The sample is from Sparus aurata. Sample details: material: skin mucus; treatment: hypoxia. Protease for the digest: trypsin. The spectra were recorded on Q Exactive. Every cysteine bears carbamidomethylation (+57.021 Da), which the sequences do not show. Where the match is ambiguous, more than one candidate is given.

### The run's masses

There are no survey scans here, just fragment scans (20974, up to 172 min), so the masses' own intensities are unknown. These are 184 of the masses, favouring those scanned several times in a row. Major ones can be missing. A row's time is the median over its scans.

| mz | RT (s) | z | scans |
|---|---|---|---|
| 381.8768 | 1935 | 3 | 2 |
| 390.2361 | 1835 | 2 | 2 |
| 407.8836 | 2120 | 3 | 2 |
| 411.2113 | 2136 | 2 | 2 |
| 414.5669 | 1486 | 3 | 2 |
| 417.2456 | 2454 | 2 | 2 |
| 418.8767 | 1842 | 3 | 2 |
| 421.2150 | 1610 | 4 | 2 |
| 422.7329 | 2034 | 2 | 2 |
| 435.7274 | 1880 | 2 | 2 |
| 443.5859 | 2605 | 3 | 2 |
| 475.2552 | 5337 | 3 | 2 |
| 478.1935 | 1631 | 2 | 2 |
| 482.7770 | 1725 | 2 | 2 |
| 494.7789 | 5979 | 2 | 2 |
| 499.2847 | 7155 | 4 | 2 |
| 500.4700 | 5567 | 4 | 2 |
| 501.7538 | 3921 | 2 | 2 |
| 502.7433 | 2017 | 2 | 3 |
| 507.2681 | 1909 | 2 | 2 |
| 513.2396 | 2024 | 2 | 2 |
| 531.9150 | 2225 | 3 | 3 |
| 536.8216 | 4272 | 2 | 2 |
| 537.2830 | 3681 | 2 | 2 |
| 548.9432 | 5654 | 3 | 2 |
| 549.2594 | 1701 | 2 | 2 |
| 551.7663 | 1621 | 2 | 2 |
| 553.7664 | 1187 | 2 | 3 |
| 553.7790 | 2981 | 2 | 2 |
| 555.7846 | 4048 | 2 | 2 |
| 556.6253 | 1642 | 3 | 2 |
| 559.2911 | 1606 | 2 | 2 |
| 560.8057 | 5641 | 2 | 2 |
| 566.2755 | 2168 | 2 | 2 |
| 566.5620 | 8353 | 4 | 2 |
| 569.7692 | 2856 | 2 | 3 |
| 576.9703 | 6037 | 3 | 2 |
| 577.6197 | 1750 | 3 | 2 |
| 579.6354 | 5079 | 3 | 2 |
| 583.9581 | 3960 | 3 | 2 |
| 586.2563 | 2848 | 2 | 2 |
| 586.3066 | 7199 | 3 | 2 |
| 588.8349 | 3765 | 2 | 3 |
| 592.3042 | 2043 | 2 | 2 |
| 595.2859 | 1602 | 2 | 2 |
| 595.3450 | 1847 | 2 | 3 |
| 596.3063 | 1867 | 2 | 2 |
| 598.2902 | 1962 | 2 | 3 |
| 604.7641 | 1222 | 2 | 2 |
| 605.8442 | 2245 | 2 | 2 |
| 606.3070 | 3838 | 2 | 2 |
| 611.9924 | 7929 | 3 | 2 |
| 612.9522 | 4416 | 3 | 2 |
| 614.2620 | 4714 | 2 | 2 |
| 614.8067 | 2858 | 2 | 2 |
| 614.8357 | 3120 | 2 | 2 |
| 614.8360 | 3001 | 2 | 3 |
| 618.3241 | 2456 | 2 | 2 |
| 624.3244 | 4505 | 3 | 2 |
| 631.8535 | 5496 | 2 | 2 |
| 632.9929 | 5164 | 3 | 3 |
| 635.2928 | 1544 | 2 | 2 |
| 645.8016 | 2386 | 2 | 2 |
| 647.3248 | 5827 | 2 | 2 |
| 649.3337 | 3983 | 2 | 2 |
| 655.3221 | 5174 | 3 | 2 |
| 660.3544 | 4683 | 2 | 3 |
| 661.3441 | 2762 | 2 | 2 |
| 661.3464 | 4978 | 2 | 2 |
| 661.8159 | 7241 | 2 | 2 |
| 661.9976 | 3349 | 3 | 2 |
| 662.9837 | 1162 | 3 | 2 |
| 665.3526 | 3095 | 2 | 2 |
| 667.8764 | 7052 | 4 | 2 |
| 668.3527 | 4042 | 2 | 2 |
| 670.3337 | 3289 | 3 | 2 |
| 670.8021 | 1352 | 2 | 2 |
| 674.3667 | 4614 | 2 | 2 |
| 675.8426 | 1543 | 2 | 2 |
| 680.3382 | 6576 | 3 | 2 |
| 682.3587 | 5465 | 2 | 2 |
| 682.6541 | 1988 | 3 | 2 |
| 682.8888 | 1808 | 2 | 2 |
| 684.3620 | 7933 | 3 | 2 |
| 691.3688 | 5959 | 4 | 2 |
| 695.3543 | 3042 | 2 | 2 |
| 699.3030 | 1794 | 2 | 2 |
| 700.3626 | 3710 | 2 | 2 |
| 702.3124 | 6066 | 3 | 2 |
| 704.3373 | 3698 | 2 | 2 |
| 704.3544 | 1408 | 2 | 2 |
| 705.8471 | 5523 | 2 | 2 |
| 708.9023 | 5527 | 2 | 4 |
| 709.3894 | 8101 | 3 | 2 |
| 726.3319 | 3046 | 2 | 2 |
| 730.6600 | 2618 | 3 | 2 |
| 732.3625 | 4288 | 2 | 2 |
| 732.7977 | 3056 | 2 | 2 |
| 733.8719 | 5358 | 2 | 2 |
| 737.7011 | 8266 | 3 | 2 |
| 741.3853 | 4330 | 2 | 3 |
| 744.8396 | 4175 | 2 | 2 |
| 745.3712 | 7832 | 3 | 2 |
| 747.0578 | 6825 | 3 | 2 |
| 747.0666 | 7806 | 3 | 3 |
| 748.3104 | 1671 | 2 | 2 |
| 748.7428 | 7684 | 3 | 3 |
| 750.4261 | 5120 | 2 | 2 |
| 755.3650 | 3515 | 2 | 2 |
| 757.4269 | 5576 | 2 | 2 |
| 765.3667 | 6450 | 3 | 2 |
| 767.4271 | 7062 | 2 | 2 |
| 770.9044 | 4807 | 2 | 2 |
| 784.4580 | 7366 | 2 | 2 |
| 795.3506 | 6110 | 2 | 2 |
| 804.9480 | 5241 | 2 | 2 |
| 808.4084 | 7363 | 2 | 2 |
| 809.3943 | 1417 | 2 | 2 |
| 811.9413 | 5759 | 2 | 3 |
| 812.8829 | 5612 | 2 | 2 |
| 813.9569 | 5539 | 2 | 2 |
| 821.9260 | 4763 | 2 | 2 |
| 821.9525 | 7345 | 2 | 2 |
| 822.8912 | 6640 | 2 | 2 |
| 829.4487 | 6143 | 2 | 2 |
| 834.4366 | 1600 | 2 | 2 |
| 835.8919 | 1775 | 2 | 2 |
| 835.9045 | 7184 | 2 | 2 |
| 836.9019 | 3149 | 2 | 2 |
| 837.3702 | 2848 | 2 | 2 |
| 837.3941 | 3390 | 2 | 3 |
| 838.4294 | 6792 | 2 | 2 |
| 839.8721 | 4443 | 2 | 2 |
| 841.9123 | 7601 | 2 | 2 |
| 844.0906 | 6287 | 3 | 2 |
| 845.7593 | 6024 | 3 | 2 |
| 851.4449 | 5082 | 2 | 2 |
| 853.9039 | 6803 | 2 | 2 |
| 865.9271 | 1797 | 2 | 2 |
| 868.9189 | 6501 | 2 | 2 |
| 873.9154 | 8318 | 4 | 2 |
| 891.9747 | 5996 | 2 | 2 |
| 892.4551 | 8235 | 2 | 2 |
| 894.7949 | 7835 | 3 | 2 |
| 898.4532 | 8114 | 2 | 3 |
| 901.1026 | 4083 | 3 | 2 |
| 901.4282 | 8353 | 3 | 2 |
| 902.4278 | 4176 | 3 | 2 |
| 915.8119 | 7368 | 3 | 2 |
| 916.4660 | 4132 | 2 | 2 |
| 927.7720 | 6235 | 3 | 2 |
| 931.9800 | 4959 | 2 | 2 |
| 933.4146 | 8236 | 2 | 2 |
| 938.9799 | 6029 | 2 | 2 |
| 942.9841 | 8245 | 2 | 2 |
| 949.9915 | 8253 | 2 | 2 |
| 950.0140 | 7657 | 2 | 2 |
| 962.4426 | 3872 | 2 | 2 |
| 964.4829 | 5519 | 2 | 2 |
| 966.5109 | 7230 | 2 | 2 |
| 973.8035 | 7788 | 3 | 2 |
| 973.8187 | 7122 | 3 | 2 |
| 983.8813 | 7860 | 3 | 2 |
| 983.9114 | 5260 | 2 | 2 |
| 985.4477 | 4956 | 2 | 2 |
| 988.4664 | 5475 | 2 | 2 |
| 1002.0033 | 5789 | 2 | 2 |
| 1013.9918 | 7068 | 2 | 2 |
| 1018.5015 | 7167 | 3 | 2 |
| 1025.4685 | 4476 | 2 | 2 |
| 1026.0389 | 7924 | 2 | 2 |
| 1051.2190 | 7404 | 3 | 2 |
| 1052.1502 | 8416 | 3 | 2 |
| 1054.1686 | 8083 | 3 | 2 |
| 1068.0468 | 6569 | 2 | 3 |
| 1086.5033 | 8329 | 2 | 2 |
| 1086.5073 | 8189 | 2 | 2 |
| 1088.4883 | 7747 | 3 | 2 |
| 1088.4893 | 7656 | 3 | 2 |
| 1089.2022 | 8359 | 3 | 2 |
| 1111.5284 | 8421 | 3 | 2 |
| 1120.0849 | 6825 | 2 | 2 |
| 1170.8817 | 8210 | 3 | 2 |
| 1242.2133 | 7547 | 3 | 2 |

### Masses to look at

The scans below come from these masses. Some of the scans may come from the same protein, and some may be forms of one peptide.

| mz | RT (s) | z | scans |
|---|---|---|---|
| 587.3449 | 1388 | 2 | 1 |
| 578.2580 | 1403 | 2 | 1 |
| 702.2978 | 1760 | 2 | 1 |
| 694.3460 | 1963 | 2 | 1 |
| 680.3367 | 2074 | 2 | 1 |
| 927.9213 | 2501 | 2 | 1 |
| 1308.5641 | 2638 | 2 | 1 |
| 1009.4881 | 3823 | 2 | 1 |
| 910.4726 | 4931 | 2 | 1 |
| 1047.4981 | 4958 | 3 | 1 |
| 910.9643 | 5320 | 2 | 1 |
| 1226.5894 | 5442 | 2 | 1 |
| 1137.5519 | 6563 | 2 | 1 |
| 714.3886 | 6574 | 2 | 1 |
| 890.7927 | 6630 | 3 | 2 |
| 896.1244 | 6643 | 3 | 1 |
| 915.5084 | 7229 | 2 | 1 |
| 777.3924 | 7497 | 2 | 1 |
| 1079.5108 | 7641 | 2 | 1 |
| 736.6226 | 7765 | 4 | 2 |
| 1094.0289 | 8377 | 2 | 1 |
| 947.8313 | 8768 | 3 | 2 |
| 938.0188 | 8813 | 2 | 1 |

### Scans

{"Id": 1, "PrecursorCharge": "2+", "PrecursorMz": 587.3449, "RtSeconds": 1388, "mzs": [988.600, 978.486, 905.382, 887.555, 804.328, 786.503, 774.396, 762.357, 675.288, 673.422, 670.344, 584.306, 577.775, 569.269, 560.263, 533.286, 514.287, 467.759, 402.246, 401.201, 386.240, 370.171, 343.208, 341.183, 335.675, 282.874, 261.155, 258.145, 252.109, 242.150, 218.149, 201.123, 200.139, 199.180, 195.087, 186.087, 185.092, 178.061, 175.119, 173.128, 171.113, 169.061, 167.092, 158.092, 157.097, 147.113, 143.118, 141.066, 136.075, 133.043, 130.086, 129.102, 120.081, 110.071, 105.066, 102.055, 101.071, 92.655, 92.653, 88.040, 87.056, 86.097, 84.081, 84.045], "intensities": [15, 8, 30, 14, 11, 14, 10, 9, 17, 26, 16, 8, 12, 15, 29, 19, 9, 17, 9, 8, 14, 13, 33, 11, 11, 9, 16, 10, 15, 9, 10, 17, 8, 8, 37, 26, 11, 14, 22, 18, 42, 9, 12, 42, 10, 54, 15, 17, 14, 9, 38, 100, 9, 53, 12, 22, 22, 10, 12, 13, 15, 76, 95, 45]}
Fragment matches:
| m/z | ion |
|---|---|
| 147.113 | y1+ |
| 673.422 | y6+ |
| 786.503 | y7+ |
| 887.555 | y8+ |
| 988.600 | y9+ |
| 186.087 | b2+ |
| 514.287 | b10++ |
| 129.102 | y1-H2O+ |
| 130.086 | y1-NH3+ |
| 169.061 | b2-NH3+ |
| 370.171 | b4-H2O+ |
| 87.056 | a1+ |
| 158.092 | a2+ |
| 84.045 | imm(E-H2O) |
| 84.081 | imm(K-NH3) |
| 86.097 | imm(L/I) |
| 102.055 | imm(E) |
Best match: NATTIAVEVKK [firm]
Likely co-fragmented peptide: GHGFITPSDGGK/2 at m/z 586.79, with b2+ 195.087, b3+ 252.109, y3+ 261.155, y6+ 560.263, y8+ 774.396, y10+ 978.486

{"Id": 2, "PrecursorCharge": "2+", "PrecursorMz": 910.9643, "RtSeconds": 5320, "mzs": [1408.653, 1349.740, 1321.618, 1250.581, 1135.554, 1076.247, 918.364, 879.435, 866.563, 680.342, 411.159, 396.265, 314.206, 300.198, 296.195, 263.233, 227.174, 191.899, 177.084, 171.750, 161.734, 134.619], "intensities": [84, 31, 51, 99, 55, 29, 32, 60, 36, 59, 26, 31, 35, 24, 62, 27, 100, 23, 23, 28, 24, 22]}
Fragment matches:
| m/z | ion |
|---|---|
| 680.342 | y6+ |
| 879.435 | y8+ |
| 1135.554 | y11+ |
| 1250.581 | y12+ |
| 1321.618 | y13+ |
| 1408.653 | y14+ |
| 227.174 | b2+ |
| 314.206 | b3+ |
| 296.195 | b3-H2O+ |
Best match: ILSVSAN[+0.9840]GQAAQFTMGPK [good]

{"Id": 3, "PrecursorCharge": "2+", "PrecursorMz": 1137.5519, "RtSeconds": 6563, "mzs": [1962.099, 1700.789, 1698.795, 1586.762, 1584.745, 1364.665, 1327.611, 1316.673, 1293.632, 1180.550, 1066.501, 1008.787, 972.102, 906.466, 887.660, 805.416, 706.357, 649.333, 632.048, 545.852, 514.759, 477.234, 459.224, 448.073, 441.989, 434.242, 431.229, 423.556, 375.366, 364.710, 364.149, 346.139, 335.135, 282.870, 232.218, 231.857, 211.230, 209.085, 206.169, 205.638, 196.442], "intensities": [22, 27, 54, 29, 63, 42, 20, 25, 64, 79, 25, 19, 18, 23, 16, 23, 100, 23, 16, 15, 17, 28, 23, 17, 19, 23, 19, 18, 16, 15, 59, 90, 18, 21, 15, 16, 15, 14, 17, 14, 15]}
Fragment matches:
| m/z | ion |
|---|---|
| 434.242 | y4+ |
| 649.333 | y6+ |
| 706.357 | y7+ |
| 805.416 | y8+ |
| 906.466 | y9+ |
| 1066.501 | y10+ |
| 1180.550 | y11+ |
| 1293.632 | y12+ |
| 1364.665 | y13+ |
| 1584.745 | y15+ |
| 1698.795 | y16+ |
| 364.149 | b3+ |
| 477.234 | b4+ |
| 346.139 | b3-H2O+ |
| 459.224 | b4-H2O+ |
| 335.135 | internal NGY |
Best match: ESFLVNGYALNCTVGSQGMVK [firm]

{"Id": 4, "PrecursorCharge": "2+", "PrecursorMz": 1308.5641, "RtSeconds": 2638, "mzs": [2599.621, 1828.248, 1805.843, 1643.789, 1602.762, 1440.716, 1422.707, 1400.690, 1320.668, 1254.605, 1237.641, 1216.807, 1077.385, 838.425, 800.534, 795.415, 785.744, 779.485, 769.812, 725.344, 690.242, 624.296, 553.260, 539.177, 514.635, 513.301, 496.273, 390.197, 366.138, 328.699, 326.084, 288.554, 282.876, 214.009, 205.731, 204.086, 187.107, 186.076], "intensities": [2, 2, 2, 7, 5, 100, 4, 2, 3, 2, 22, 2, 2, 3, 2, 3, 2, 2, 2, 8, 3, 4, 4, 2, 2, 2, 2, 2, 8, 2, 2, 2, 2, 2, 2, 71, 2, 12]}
Fragment matches:
| m/z | ion |
|---|---|
| 390.197 | y3+ |
| 553.260 | y4+ |
| 624.296 | y5+ |
| 725.344 | y6+ |
| 838.425 | y7+ |
| 187.107 | b2+ |
| 513.301 | b5+ |
| 496.273 | b5-NH3+ |
| 186.076 | HexNAc-H2O oxonium |
| 204.086 | HexNAc oxonium |
| 366.138 | HexHexNAc oxonium |
| 1237.641 | Y0+ |
| 1440.716 | Y1+ |
| 1643.789 | Y2+ |
| 1805.843 | Y3+ |
Best match: SVVN[+1378.4757]ITAYNEK [good]

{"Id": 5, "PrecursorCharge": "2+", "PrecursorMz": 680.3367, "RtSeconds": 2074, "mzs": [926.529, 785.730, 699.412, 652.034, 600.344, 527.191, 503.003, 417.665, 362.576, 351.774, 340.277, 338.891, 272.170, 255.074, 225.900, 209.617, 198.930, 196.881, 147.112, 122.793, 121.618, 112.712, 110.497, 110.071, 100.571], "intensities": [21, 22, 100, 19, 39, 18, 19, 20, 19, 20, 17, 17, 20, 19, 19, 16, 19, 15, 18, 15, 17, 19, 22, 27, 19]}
Fragment matches:
| m/z | ion |
|---|---|
| 272.170 | y2+ |
| 600.344 | y5+ |
| 699.412 | y6+ |
| 926.529 | y8+ |
Best match: ASDCNIVVTQPR [good]

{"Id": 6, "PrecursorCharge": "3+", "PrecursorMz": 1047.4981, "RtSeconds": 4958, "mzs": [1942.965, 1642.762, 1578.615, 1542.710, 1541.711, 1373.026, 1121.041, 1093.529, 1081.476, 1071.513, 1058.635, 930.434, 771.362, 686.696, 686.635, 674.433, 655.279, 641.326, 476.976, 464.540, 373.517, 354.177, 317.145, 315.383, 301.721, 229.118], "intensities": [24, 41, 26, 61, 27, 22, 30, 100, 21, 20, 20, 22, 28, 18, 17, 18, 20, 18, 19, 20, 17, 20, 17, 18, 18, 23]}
Fragment matches:
| m/z | ion |
|---|---|
| 1081.476 | y9+ |
| 1541.711 | y13+ |
| 771.362 | y13++ |
| 1642.762 | y14+ |
| 1071.513 | y20++ |
| 1121.041 | y21++ |
| 229.118 | b2+ |
| 317.145 | internal SQT |
| 1542.710 | y13+ iso1 |
Best match: EVANEGDALVAGGVSQTPSYLSCKSEDEVK with an M+1 precursor [tentative]

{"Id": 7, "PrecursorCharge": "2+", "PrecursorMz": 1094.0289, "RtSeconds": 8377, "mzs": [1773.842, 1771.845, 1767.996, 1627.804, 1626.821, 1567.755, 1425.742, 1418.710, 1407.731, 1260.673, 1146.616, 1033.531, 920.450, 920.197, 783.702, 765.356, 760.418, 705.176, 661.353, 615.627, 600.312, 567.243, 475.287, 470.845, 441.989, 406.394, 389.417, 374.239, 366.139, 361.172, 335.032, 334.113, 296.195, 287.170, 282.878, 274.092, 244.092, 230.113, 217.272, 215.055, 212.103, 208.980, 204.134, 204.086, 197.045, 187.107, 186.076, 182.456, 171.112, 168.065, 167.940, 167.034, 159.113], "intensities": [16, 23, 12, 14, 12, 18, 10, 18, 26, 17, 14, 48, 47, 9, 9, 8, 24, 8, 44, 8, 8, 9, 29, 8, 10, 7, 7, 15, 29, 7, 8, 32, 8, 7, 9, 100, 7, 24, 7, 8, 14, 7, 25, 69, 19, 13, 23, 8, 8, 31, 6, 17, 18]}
Fragment matches:
| m/z | ion |
|---|---|
| 204.134 | y2+ |
| 374.239 | y4+ |
| 475.287 | y5+ |
| 661.353 | y7+ |
| 760.418 | y8+ |
| 920.450 | y9+ |
| 1033.531 | y10+ |
| 1146.616 | y11+ |
| 1260.673 | y12+ |
| 1407.731 | y13+ |
| 1567.755 | y14+ |
| 1771.845 | y16+ |
| 187.107 | b2+ |
| 159.113 | a2+ |
Best match: SVTQGFCFNILCVGETGIGK [firm]

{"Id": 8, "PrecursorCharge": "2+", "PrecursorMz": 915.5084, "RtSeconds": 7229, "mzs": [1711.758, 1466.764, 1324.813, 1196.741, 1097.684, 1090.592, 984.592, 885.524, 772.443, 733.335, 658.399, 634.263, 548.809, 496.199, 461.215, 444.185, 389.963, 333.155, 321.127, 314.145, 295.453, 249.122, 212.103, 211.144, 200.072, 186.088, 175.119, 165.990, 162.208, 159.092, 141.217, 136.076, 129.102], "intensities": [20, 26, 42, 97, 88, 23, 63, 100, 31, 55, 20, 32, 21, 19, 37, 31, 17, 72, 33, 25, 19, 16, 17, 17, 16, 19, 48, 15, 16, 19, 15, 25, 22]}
Fragment matches:
| m/z | ion |
|---|---|
| 175.119 | y1+ |
| 658.399 | y5+ |
| 772.443 | y6+ |
| 885.524 | y7+ |
| 984.592 | y8+ |
| 1097.684 | y9+ |
| 1196.741 | y10+ |
| 1324.813 | y11+ |
| 321.127 | b2+ |
| 634.263 | b5+ |
| 733.335 | b6+ |
| 186.088 | internal GQ |
| 314.145 | internal GQQ |
| 333.155 | internal FGQ |
| 461.215 | internal FGQQ |
Best match: [+42.0106]-MFGQQVLVLNQNIKR [firm]

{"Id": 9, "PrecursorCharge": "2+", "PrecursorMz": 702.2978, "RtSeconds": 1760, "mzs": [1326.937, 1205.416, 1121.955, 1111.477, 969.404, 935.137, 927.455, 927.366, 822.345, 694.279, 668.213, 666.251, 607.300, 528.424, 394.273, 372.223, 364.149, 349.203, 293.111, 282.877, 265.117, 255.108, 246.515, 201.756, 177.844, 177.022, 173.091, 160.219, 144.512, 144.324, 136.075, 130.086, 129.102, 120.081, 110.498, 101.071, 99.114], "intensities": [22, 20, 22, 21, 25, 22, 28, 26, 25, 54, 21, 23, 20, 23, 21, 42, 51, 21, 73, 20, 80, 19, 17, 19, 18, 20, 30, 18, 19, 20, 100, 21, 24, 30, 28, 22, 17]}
Fragment matches:
| m/z | ion |
|---|---|
| 694.279 | y7+ |
| 969.404 | y9+ |
| 1111.477 | y11+ |
| 293.111 | b2+ |
| 364.149 | b3+ |
| 129.102 | y1-H2O+ |
| 130.086 | y1-NH3+ |
| 265.117 | a2+ |
| 101.071 | imm(Q) |
| 120.081 | imm(F) |
| 136.075 | imm(Y) |
Best match: YEAAFQGSCEGGK [good]

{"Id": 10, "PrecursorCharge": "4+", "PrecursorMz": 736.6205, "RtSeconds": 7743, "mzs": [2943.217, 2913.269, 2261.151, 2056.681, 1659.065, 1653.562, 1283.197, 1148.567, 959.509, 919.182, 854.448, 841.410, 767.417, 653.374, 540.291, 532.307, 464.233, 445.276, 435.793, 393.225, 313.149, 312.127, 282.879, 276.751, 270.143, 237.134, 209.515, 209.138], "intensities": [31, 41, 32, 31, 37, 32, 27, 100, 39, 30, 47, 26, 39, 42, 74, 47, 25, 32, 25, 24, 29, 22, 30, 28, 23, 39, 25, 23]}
Fragment matches:
| m/z | ion |
|---|---|
| 445.276 | y5+ |
| 532.307 | y6+ |
| 1148.567 | y11+ |
| 237.134 | b2+ |
| 393.225 | b4+ |
| 540.291 | b5+ |
| 653.374 | b6+ |
| 767.417 | b8+ |
| 854.448 | b9+ |
| 209.138 | a2+ |
| 313.149 | internal PSQ |
Best match: HVVGFLGGSPSQVSEGKEPADFWSALGGK [good]

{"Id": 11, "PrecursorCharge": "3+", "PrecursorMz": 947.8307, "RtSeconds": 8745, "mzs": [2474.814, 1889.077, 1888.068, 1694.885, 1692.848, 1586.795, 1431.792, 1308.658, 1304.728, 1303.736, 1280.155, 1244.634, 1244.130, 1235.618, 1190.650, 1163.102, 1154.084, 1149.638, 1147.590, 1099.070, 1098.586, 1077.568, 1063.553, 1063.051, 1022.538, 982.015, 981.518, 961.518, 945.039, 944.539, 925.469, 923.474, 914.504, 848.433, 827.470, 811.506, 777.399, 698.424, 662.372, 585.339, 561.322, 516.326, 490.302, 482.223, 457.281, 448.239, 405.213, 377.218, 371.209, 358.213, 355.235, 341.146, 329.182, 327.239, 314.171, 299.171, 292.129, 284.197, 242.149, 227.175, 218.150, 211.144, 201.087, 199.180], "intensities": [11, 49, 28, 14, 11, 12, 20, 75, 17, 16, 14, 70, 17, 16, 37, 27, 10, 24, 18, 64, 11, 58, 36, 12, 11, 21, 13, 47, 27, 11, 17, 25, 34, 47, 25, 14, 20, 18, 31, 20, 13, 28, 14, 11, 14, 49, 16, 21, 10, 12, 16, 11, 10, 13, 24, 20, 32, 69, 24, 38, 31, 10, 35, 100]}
Fragment matches:
| m/z | ion |
|---|---|
| 218.150 | y2+ |
| 448.239 | y4+ |
| 561.322 | y5+ |
| 662.372 | y6+ |
| 777.399 | y7+ |
| 848.433 | y8+ |
| 961.518 | y9+ |
| 1147.590 | y10+ |
| 1692.848 | y15+ |
| 981.518 | y17++ |
| 1063.051 | y18++ |
| 1244.130 | y21++ |
| 227.175 | b2+ |
| 284.197 | b3+ |
| 355.235 | b4+ |
| 1149.638 | b10+ |
| 1694.885 | b15+ |
| 329.182 | y3-H2O+ |
| 1154.084 | y20-NH3++ |
| 1235.618 | y21-NH3++ |
| 199.180 | a2+ |
| 327.239 | a4+ |
| 242.149 | internal LGA |
| 292.129 | internal GAY |
| 371.209 | internal WLA |
| 405.213 | internal LGAY |
| 982.015 | y17++ iso1 |
Best match: LLGAYQAYLRPYVGEWLADTITEAK [firm]

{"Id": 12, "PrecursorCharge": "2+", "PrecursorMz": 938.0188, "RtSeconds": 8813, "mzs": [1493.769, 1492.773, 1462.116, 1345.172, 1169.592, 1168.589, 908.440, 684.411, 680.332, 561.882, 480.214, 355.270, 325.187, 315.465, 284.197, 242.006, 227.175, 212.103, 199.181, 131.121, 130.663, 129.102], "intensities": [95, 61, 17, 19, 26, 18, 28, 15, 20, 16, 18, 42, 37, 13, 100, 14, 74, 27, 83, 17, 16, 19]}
Fragment matches:
| m/z | ion |
|---|---|
| 480.214 | y4+ |
| 680.332 | y6+ |
| 908.440 | y8+ |
| 1168.589 | y10+ |
| 1492.773 | y13+ |
| 227.175 | b2+ |
| 284.197 | b3+ |
| 129.102 | y1-H2O+ |
| 199.181 | a2+ |
| 212.103 | internal PN |
| 325.187 | internal PNL |
| 684.411 | internal PNLFLV |
| 1169.592 | y10+ iso1 |
| 1493.769 | y13+ iso1 |
Best match: LLGVPNLFLVETVDSMK [good]

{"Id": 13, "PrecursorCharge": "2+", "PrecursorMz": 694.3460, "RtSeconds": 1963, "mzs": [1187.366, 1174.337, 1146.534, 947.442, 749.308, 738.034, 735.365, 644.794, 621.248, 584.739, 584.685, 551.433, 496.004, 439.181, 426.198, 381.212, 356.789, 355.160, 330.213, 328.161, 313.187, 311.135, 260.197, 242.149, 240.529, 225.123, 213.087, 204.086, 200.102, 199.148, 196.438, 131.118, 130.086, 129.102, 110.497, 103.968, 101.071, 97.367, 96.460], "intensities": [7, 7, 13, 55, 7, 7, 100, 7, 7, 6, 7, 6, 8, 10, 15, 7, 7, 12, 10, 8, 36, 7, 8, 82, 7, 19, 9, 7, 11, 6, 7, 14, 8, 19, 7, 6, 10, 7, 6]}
Fragment matches:
| m/z | ion |
|---|---|
| 381.212 | y3+ |
| 735.365 | y6+ |
| 947.442 | y8+ |
| 1146.534 | y10+ |
| 242.149 | b2+ |
| 313.187 | b3+ |
| 129.102 | y1-H2O+ |
| 130.086 | y1-NH3+ |
| 225.123 | b2-NH3+ |
| 200.102 | internal QA |
| 213.087 | internal PD |
| 328.161 | internal QAQ |
| 355.160 | internal PEQ |
| 426.198 | internal PEQA |
| 439.181 | internal PDPE |
| 101.071 | imm(Q) |
Best match: IQAQPDPEQAYK [good]

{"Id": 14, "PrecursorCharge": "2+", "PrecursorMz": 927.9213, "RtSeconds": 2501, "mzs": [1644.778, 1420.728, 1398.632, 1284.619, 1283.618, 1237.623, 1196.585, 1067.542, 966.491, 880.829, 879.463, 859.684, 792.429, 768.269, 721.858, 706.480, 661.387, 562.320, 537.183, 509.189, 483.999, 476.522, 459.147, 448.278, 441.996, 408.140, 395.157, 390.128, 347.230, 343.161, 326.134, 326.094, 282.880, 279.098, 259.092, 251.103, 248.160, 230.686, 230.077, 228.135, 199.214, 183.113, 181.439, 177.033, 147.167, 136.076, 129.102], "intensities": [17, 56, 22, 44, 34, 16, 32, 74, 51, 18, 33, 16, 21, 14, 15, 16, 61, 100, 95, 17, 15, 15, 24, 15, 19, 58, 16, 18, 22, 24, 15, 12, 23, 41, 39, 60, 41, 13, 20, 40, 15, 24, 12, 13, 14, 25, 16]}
Fragment matches:
| m/z | ion |
|---|---|
| 248.160 | y2+ |
| 347.230 | y3+ |
| 448.278 | y4+ |
| 562.320 | y6+ |
| 661.387 | y7+ |
| 792.429 | y8+ |
| 879.463 | y9+ |
| 966.491 | y10+ |
| 1067.542 | y11+ |
| 1196.585 | y12+ |
| 1283.618 | y13+ |
| 1398.632 | y14+ |
| 228.135 | b2+ |
| 343.161 | b3+ |
| 129.102 | y1-H2O+ |
| 326.134 | b3-NH3+ |
| 230.077 | internal ND |
| 459.147 | internal NDND |
| 1284.619 | y13+ iso1 |
Best match: LNDNDSETSSMVGGTVTK [firm]

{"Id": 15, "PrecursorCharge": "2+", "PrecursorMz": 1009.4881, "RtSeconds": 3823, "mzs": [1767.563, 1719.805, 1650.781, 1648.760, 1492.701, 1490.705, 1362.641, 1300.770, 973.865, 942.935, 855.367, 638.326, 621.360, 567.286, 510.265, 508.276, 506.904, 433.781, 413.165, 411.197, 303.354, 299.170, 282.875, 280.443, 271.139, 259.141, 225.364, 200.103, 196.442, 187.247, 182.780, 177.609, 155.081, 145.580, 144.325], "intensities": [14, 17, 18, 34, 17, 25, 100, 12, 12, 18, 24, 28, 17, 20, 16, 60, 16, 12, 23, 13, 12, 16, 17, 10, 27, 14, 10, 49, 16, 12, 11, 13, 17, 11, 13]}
Fragment matches:
| m/z | ion |
|---|---|
| 508.276 | y4+ |
| 621.360 | y5+ |
| 1362.641 | y12+ |
| 1490.705 | y14+ |
| 1648.760 | y16+ |
| 1719.805 | y17+ |
| 200.103 | b3+ |
| 299.170 | b4+ |
| 510.265 | b7-H2O+ |
| 567.286 | b8-H2O+ |
| 638.326 | b9-H2O+ |
| 1492.701 | b17-H2O+ |
| 155.081 | internal PG |
| 413.165 | internal PGEE |
Best match: GAAVAGTGAPGEEEEALPTYK [good]

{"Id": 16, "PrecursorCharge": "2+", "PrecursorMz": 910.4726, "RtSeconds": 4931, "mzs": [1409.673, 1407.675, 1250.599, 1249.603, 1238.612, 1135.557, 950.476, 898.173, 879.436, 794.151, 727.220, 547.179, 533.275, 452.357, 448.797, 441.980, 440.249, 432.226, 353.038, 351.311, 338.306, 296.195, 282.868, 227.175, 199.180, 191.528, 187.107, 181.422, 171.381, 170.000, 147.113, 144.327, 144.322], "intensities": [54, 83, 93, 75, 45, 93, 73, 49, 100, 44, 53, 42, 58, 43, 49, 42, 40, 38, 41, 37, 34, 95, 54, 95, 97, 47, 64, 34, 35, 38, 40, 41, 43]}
Compared with scan 2, the neutral mass is about 0.98 Da lighter. Recurring here: scan 2's b2+, y8+ and y11+. Shifted by that mass: that scan's y12+ to 1249.603, y14+ to 1407.675.
Fragment matches:
| m/z | ion |
|---|---|
| 147.113 | y1+ |
| 432.226 | y4+ |
| 533.275 | y5+ |
| 879.436 | y8+ |
| 950.476 | y9+ |
| 1135.557 | y11+ |
| 1249.603 | y12+ |
| 1407.675 | y14+ |
| 227.175 | b2+ |
| 296.195 | b3-H2O+ |
| 199.180 | a2+ |
| 187.107 | internal SV |
| 1250.599 | y12+ iso1 |
Best match: ILSVSANGQAAQFTMGPK [firm]

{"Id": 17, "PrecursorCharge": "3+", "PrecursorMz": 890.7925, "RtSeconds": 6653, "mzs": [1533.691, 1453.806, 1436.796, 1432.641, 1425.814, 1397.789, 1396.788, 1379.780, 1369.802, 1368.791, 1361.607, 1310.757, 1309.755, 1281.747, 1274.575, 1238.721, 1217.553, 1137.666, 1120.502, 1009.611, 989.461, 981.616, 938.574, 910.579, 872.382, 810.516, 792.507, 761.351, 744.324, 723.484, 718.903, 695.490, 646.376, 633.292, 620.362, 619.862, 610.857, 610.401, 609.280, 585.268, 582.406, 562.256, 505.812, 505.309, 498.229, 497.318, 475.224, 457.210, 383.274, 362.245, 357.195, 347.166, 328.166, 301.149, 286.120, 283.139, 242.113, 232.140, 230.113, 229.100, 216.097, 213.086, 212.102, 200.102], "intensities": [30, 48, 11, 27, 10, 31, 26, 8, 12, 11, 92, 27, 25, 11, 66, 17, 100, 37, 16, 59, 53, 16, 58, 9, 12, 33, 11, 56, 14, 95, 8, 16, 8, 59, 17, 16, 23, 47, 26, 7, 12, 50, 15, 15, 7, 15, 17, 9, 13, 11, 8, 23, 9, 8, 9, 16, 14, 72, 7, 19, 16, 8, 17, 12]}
Fragment matches:
| m/z | ion |
|---|---|
| 232.140 | y2+ |
| 347.166 | y3+ |
| 475.224 | y4+ |
| 562.256 | y5+ |
| 633.292 | y6+ |
| 761.351 | y7+ |
| 989.461 | y9+ |
| 1120.502 | y10+ |
| 1217.553 | y11+ |
| 609.280 | y11++ |
| 1274.575 | y12+ |
| 1361.607 | y13+ |
| 1432.641 | y14+ |
| 1533.691 | y15+ |
| 383.274 | b3+ |
| 497.318 | b4+ |
| 610.401 | b5+ |
| 723.484 | b6+ |
| 362.245 | b6++ |
| 810.516 | b7+ |
| 938.574 | b8+ |
| 1009.611 | b9+ |
| 505.309 | b9++ |
| 1137.666 | b10+ |
| 1238.721 | b11+ |
| 619.862 | b11++ |
| 1309.755 | b12+ |
| 1396.788 | b13+ |
| 1453.806 | b14+ |
| 457.210 | y4-H2O+ |
| 744.324 | y7-NH3+ |
| 872.382 | y8-H2O+ |
| 792.507 | b7-H2O+ |
| 610.857 | b11-H2O++ |
| 646.376 | b12-H2O++ |
| 582.406 | a5+ |
| 695.490 | a6+ |
| 910.579 | a8+ |
| 981.616 | a9+ |
| 1368.791 | a13+ |
| 1425.814 | a14+ |
| 200.102 | internal QA |
| 212.102 | internal QT-H2O |
| 216.097 | internal SQ |
| 229.100 | internal PM |
| 230.113 | internal QT |
| 242.113 | internal SGP |
| 283.139 | internal AQT-H2O |
| 286.120 | internal GPM |
| 301.149 | internal AQT |
| 328.166 | internal PMV |
| 585.268 | internal PMVEQ |
| 505.812 | b9++ iso1 |
| 620.362 | b11++ iso1 |
| 1310.757 | b12+ iso1 |
| 1369.802 | a13+ iso1 |
| 1397.789 | b13+ iso1 |
Best match: RLLNLLSQAQTASGPMVEQASQDGR [firm]

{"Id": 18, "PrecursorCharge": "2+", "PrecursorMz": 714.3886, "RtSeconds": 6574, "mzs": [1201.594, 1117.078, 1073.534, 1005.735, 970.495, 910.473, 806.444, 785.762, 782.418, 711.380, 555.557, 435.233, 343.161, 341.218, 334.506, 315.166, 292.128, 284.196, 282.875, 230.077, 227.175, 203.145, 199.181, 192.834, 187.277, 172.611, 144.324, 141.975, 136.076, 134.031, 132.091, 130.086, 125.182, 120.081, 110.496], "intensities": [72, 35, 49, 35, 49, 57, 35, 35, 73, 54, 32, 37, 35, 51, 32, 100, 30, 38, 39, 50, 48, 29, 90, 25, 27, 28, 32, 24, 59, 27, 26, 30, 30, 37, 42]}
Fragment matches:
| m/z | ion |
|---|---|
| 435.233 | y3+ |
| 711.380 | y5+ |
| 782.418 | y6+ |
| 910.473 | y7+ |
| 1073.534 | y8+ |
| 1201.594 | y10+ |
| 227.175 | b2+ |
| 284.196 | b3+ |
| 199.181 | a2+ |
| 292.128 | internal GAY |
| 136.076 | imm(Y) |
Best match: LLGAYQAYLRPY [firm]

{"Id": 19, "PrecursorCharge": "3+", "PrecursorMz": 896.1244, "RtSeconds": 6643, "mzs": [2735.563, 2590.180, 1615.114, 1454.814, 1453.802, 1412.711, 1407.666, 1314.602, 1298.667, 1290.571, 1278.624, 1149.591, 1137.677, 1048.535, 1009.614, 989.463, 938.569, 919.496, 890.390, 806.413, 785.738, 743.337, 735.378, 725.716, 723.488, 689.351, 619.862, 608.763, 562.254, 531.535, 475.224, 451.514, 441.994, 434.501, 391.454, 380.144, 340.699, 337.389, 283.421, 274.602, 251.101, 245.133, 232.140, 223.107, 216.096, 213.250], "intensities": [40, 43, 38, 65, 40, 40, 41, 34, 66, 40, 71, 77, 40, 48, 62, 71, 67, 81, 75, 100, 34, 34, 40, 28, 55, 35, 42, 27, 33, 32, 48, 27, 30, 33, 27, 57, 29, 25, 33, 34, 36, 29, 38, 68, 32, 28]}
Relative to scan 17, the neutral mass is about 16.00 Da heavier. Recurring here: scan 17's b9+, b10+, b11++, b14+, y2+, y4+, y5+ and y9+. Moved by the same mass: that scan's y12+ to 1290.571.
Fragment matches:
| m/z | ion |
|---|---|
| 232.140 | y2+ |
| 475.224 | y4+ |
| 562.254 | y5+ |
| 890.390 | y8+ |
| 989.463 | y9+ |
| 1290.571 | y12+ |
| 723.488 | b6+ |
| 938.569 | b8+ |
| 1009.614 | b9+ |
| 1137.677 | b10+ |
| 619.862 | b11++ |
| 1453.802 | b14+ |
| 743.337 | y7-H2O+ |
| 608.763 | y11-NH3++ |
| 216.096 | internal ASG |
| 1454.814 | b14+ iso1 |
Best match: RLLNLLSQAQTASGPM[+15.9949]VEQASQDGR [firm]

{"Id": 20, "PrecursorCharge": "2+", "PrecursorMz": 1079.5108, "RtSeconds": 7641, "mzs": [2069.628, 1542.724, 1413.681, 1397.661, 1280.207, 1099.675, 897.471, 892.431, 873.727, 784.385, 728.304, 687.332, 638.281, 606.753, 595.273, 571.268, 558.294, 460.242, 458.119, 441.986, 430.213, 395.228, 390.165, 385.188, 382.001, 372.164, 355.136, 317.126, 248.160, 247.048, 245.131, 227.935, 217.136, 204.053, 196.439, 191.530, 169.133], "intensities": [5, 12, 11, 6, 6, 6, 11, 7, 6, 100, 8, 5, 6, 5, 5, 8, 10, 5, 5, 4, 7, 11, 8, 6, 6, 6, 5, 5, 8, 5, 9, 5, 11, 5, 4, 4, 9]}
Fragment matches:
| m/z | ion |
|---|---|
| 248.160 | y2+ |
| 395.228 | y3+ |
| 558.294 | y4+ |
| 687.332 | y5+ |
| 784.385 | y6+ |
| 897.471 | y7+ |
| 1413.681 | y12+ |
| 1542.724 | y13+ |
| 245.131 | b2+ |
| 430.213 | b4+ |
| 728.304 | b6-NH3+ |
| 217.136 | a2+ |
| 317.126 | internal MAN |
| 372.164 | internal ANW |
| 390.165 | internal PEY |
| 638.281 | internal PEYFT |
Best match: IMANWESNTDVIPEYFTK [firm]

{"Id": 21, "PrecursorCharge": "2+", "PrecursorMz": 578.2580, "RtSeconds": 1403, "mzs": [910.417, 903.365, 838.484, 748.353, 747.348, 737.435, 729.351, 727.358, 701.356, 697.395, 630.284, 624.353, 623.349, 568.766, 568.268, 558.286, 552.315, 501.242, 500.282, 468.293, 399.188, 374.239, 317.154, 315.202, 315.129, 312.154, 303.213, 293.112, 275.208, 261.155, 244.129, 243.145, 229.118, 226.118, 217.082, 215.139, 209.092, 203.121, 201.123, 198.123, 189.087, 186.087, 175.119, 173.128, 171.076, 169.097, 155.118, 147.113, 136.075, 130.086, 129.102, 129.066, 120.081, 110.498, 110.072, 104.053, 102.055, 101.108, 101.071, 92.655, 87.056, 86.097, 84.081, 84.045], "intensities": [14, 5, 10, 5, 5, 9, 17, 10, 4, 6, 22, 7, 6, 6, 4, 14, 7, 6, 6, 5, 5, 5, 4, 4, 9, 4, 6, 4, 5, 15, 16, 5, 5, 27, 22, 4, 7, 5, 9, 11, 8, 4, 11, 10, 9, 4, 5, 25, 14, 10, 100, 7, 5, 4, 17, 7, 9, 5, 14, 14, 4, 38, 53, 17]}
Fragment matches: none made
Best match: no confident match

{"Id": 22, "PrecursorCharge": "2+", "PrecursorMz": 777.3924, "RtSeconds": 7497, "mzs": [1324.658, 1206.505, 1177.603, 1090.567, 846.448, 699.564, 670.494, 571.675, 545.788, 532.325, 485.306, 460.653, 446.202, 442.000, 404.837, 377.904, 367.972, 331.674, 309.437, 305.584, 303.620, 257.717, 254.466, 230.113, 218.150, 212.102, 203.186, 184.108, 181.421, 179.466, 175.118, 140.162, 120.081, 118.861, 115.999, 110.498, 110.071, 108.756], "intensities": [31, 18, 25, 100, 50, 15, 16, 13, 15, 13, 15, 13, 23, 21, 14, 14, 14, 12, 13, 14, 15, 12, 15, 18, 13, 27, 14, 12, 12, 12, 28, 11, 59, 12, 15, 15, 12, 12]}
Fragment matches:
| m/z | ion |
|---|---|
| 175.118 | y1+ |
| 846.448 | y7+ |
| 1090.567 | y9+ |
| 545.788 | y9++ |
| 1177.603 | y10+ |
| 1324.658 | y11+ |
| 230.113 | b2+ |
| 212.102 | b2-H2O+ |
| 446.202 | b4-H2O+ |
| 120.081 | imm(F) |
Best match: QTFSPFGQIMEIR [good]

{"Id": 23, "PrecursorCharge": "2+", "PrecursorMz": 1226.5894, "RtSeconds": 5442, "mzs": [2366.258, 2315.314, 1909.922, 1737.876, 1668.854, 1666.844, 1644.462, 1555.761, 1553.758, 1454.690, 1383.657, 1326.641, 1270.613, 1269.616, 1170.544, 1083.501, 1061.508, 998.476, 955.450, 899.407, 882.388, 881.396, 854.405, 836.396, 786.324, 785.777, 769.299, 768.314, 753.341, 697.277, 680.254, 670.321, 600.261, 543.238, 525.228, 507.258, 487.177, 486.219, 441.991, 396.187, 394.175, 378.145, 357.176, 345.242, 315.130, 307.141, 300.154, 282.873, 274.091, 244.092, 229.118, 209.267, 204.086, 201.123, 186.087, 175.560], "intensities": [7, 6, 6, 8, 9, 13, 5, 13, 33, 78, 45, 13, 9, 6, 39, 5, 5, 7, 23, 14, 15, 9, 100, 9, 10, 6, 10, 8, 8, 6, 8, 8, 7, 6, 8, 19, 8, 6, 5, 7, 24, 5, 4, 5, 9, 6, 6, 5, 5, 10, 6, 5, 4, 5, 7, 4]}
Fragment matches:
| m/z | ion |
|---|---|
| 307.141 | y2+ |
| 394.175 | y3+ |
| 507.258 | y4+ |
| 670.321 | y5+ |
| 854.405 | y7+ |
| 955.450 | y8+ |
| 1083.501 | y9+ |
| 1170.544 | y10+ |
| 1269.616 | y11+ |
| 1326.641 | y12+ |
| 1383.657 | y13+ |
| 1454.690 | y14+ |
| 1553.758 | y15+ |
| 1666.844 | y16+ |
| 1737.876 | y17+ |
| 1909.922 | y19+ |
| 229.118 | b2+ |
| 300.154 | b3+ |
| 543.238 | b5+ |
| 600.261 | b6+ |
| 786.324 | b8+ |
| 899.407 | b9+ |
| 998.476 | b10+ |
| 836.396 | y7-H2O+ |
| 396.187 | b4-H2O+ |
| 525.228 | b5-H2O+ |
| 697.277 | b7-H2O+ |
| 768.314 | b8-H2O+ |
| 769.299 | b8-NH3+ |
| 881.396 | b9-H2O+ |
| 882.388 | b9-NH3+ |
| 201.123 | a2+ |
| 186.087 | internal AN |
| 244.092 | internal NE |
| 315.130 | internal ANE |
| 357.176 | internal GDAL |
Best match: EVANEGDALVAGGVSQTPSYLSCK [firm]

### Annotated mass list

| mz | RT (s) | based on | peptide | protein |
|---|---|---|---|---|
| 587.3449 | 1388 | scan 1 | NATTIAVEVKK | HDLBP |
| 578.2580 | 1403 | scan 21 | unknown | - |
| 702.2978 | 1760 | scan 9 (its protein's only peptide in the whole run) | YEAAFQGSCEGGK | NUP98 (rests on one peptide) |
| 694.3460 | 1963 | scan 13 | IQAQPDPEQAYK | BDH2 |
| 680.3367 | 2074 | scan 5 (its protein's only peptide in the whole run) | ASDCNIVVTQPR | DHX9 (rests on one peptide) |
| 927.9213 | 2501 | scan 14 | LNDNDSETSSMVGGTVTK | LMNA |
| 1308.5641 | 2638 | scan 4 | SVVN[+1378.4757]ITAYNEK | CTSH |
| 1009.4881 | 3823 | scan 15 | GAAVAGTGAPGEEEEALPTYK | HDLBP |
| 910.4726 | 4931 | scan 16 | ILSVSANGQAAQFTMGPK | LTA4H |
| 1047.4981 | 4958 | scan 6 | EVANEGDALVAGGVSQTPSYLSCKSEDEVK with an M+1 precursor (uncertain) | Betaine-homocysteine methyltransferase (A0A671VFF0), if the peptide is right |
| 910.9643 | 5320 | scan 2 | ILSVSAN[+0.9840]GQAAQFTMGPK | LTA4H |
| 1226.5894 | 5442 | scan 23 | EVANEGDALVAGGVSQTPSYLSCK | Betaine-homocysteine methyltransferase (A0A671VFF0) |
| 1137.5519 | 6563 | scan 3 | ESFLVNGYALNCTVGSQGMVK | TCP1 |
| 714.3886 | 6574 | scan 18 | LLGAYQAYLRPY | apoa2 |
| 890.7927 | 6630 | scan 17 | RLLNLLSQAQTASGPMVEQASQDGR | apoa2 |
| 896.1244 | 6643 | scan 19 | RLLNLLSQAQTASGPM[+15.9949]VEQASQDGR | apoa2 |
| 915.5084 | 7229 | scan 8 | [+42.0106]-MFGQQVLVLNQNIKR | CCT3 |
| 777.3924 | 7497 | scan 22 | QTFSPFGQIMEIR | tia1 |
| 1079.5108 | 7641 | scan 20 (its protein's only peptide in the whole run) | IMANWESNTDVIPEYFTK | C1q domain-containing protein (A0A671TPP0) (rests on one peptide) |
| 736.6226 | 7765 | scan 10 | HVVGFLGGSPSQVSEGKEPADFWSALGGK | scinlb |
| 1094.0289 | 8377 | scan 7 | SVTQGFCFNILCVGETGIGK | SEPTIN8 |
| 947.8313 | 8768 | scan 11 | LLGAYQAYLRPYVGEWLADTITEAK | apoa2 |
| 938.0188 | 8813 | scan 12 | LLGVPNLFLVETVDSMK | PLPBP |

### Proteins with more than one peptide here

- Scans 1 and 15: 2 peptides of Vigilin (HDLBP, A0A671VJ82). These scans cover residues 25-45 and 298-308 of its 1274 residues.
- Scans 11, 17, 18 and 19: 3 peptides of Apolipoprotein A-II (apoa2, A0A671WM58). These scans cover residues 76-100 and 142-166 of its 176 residues.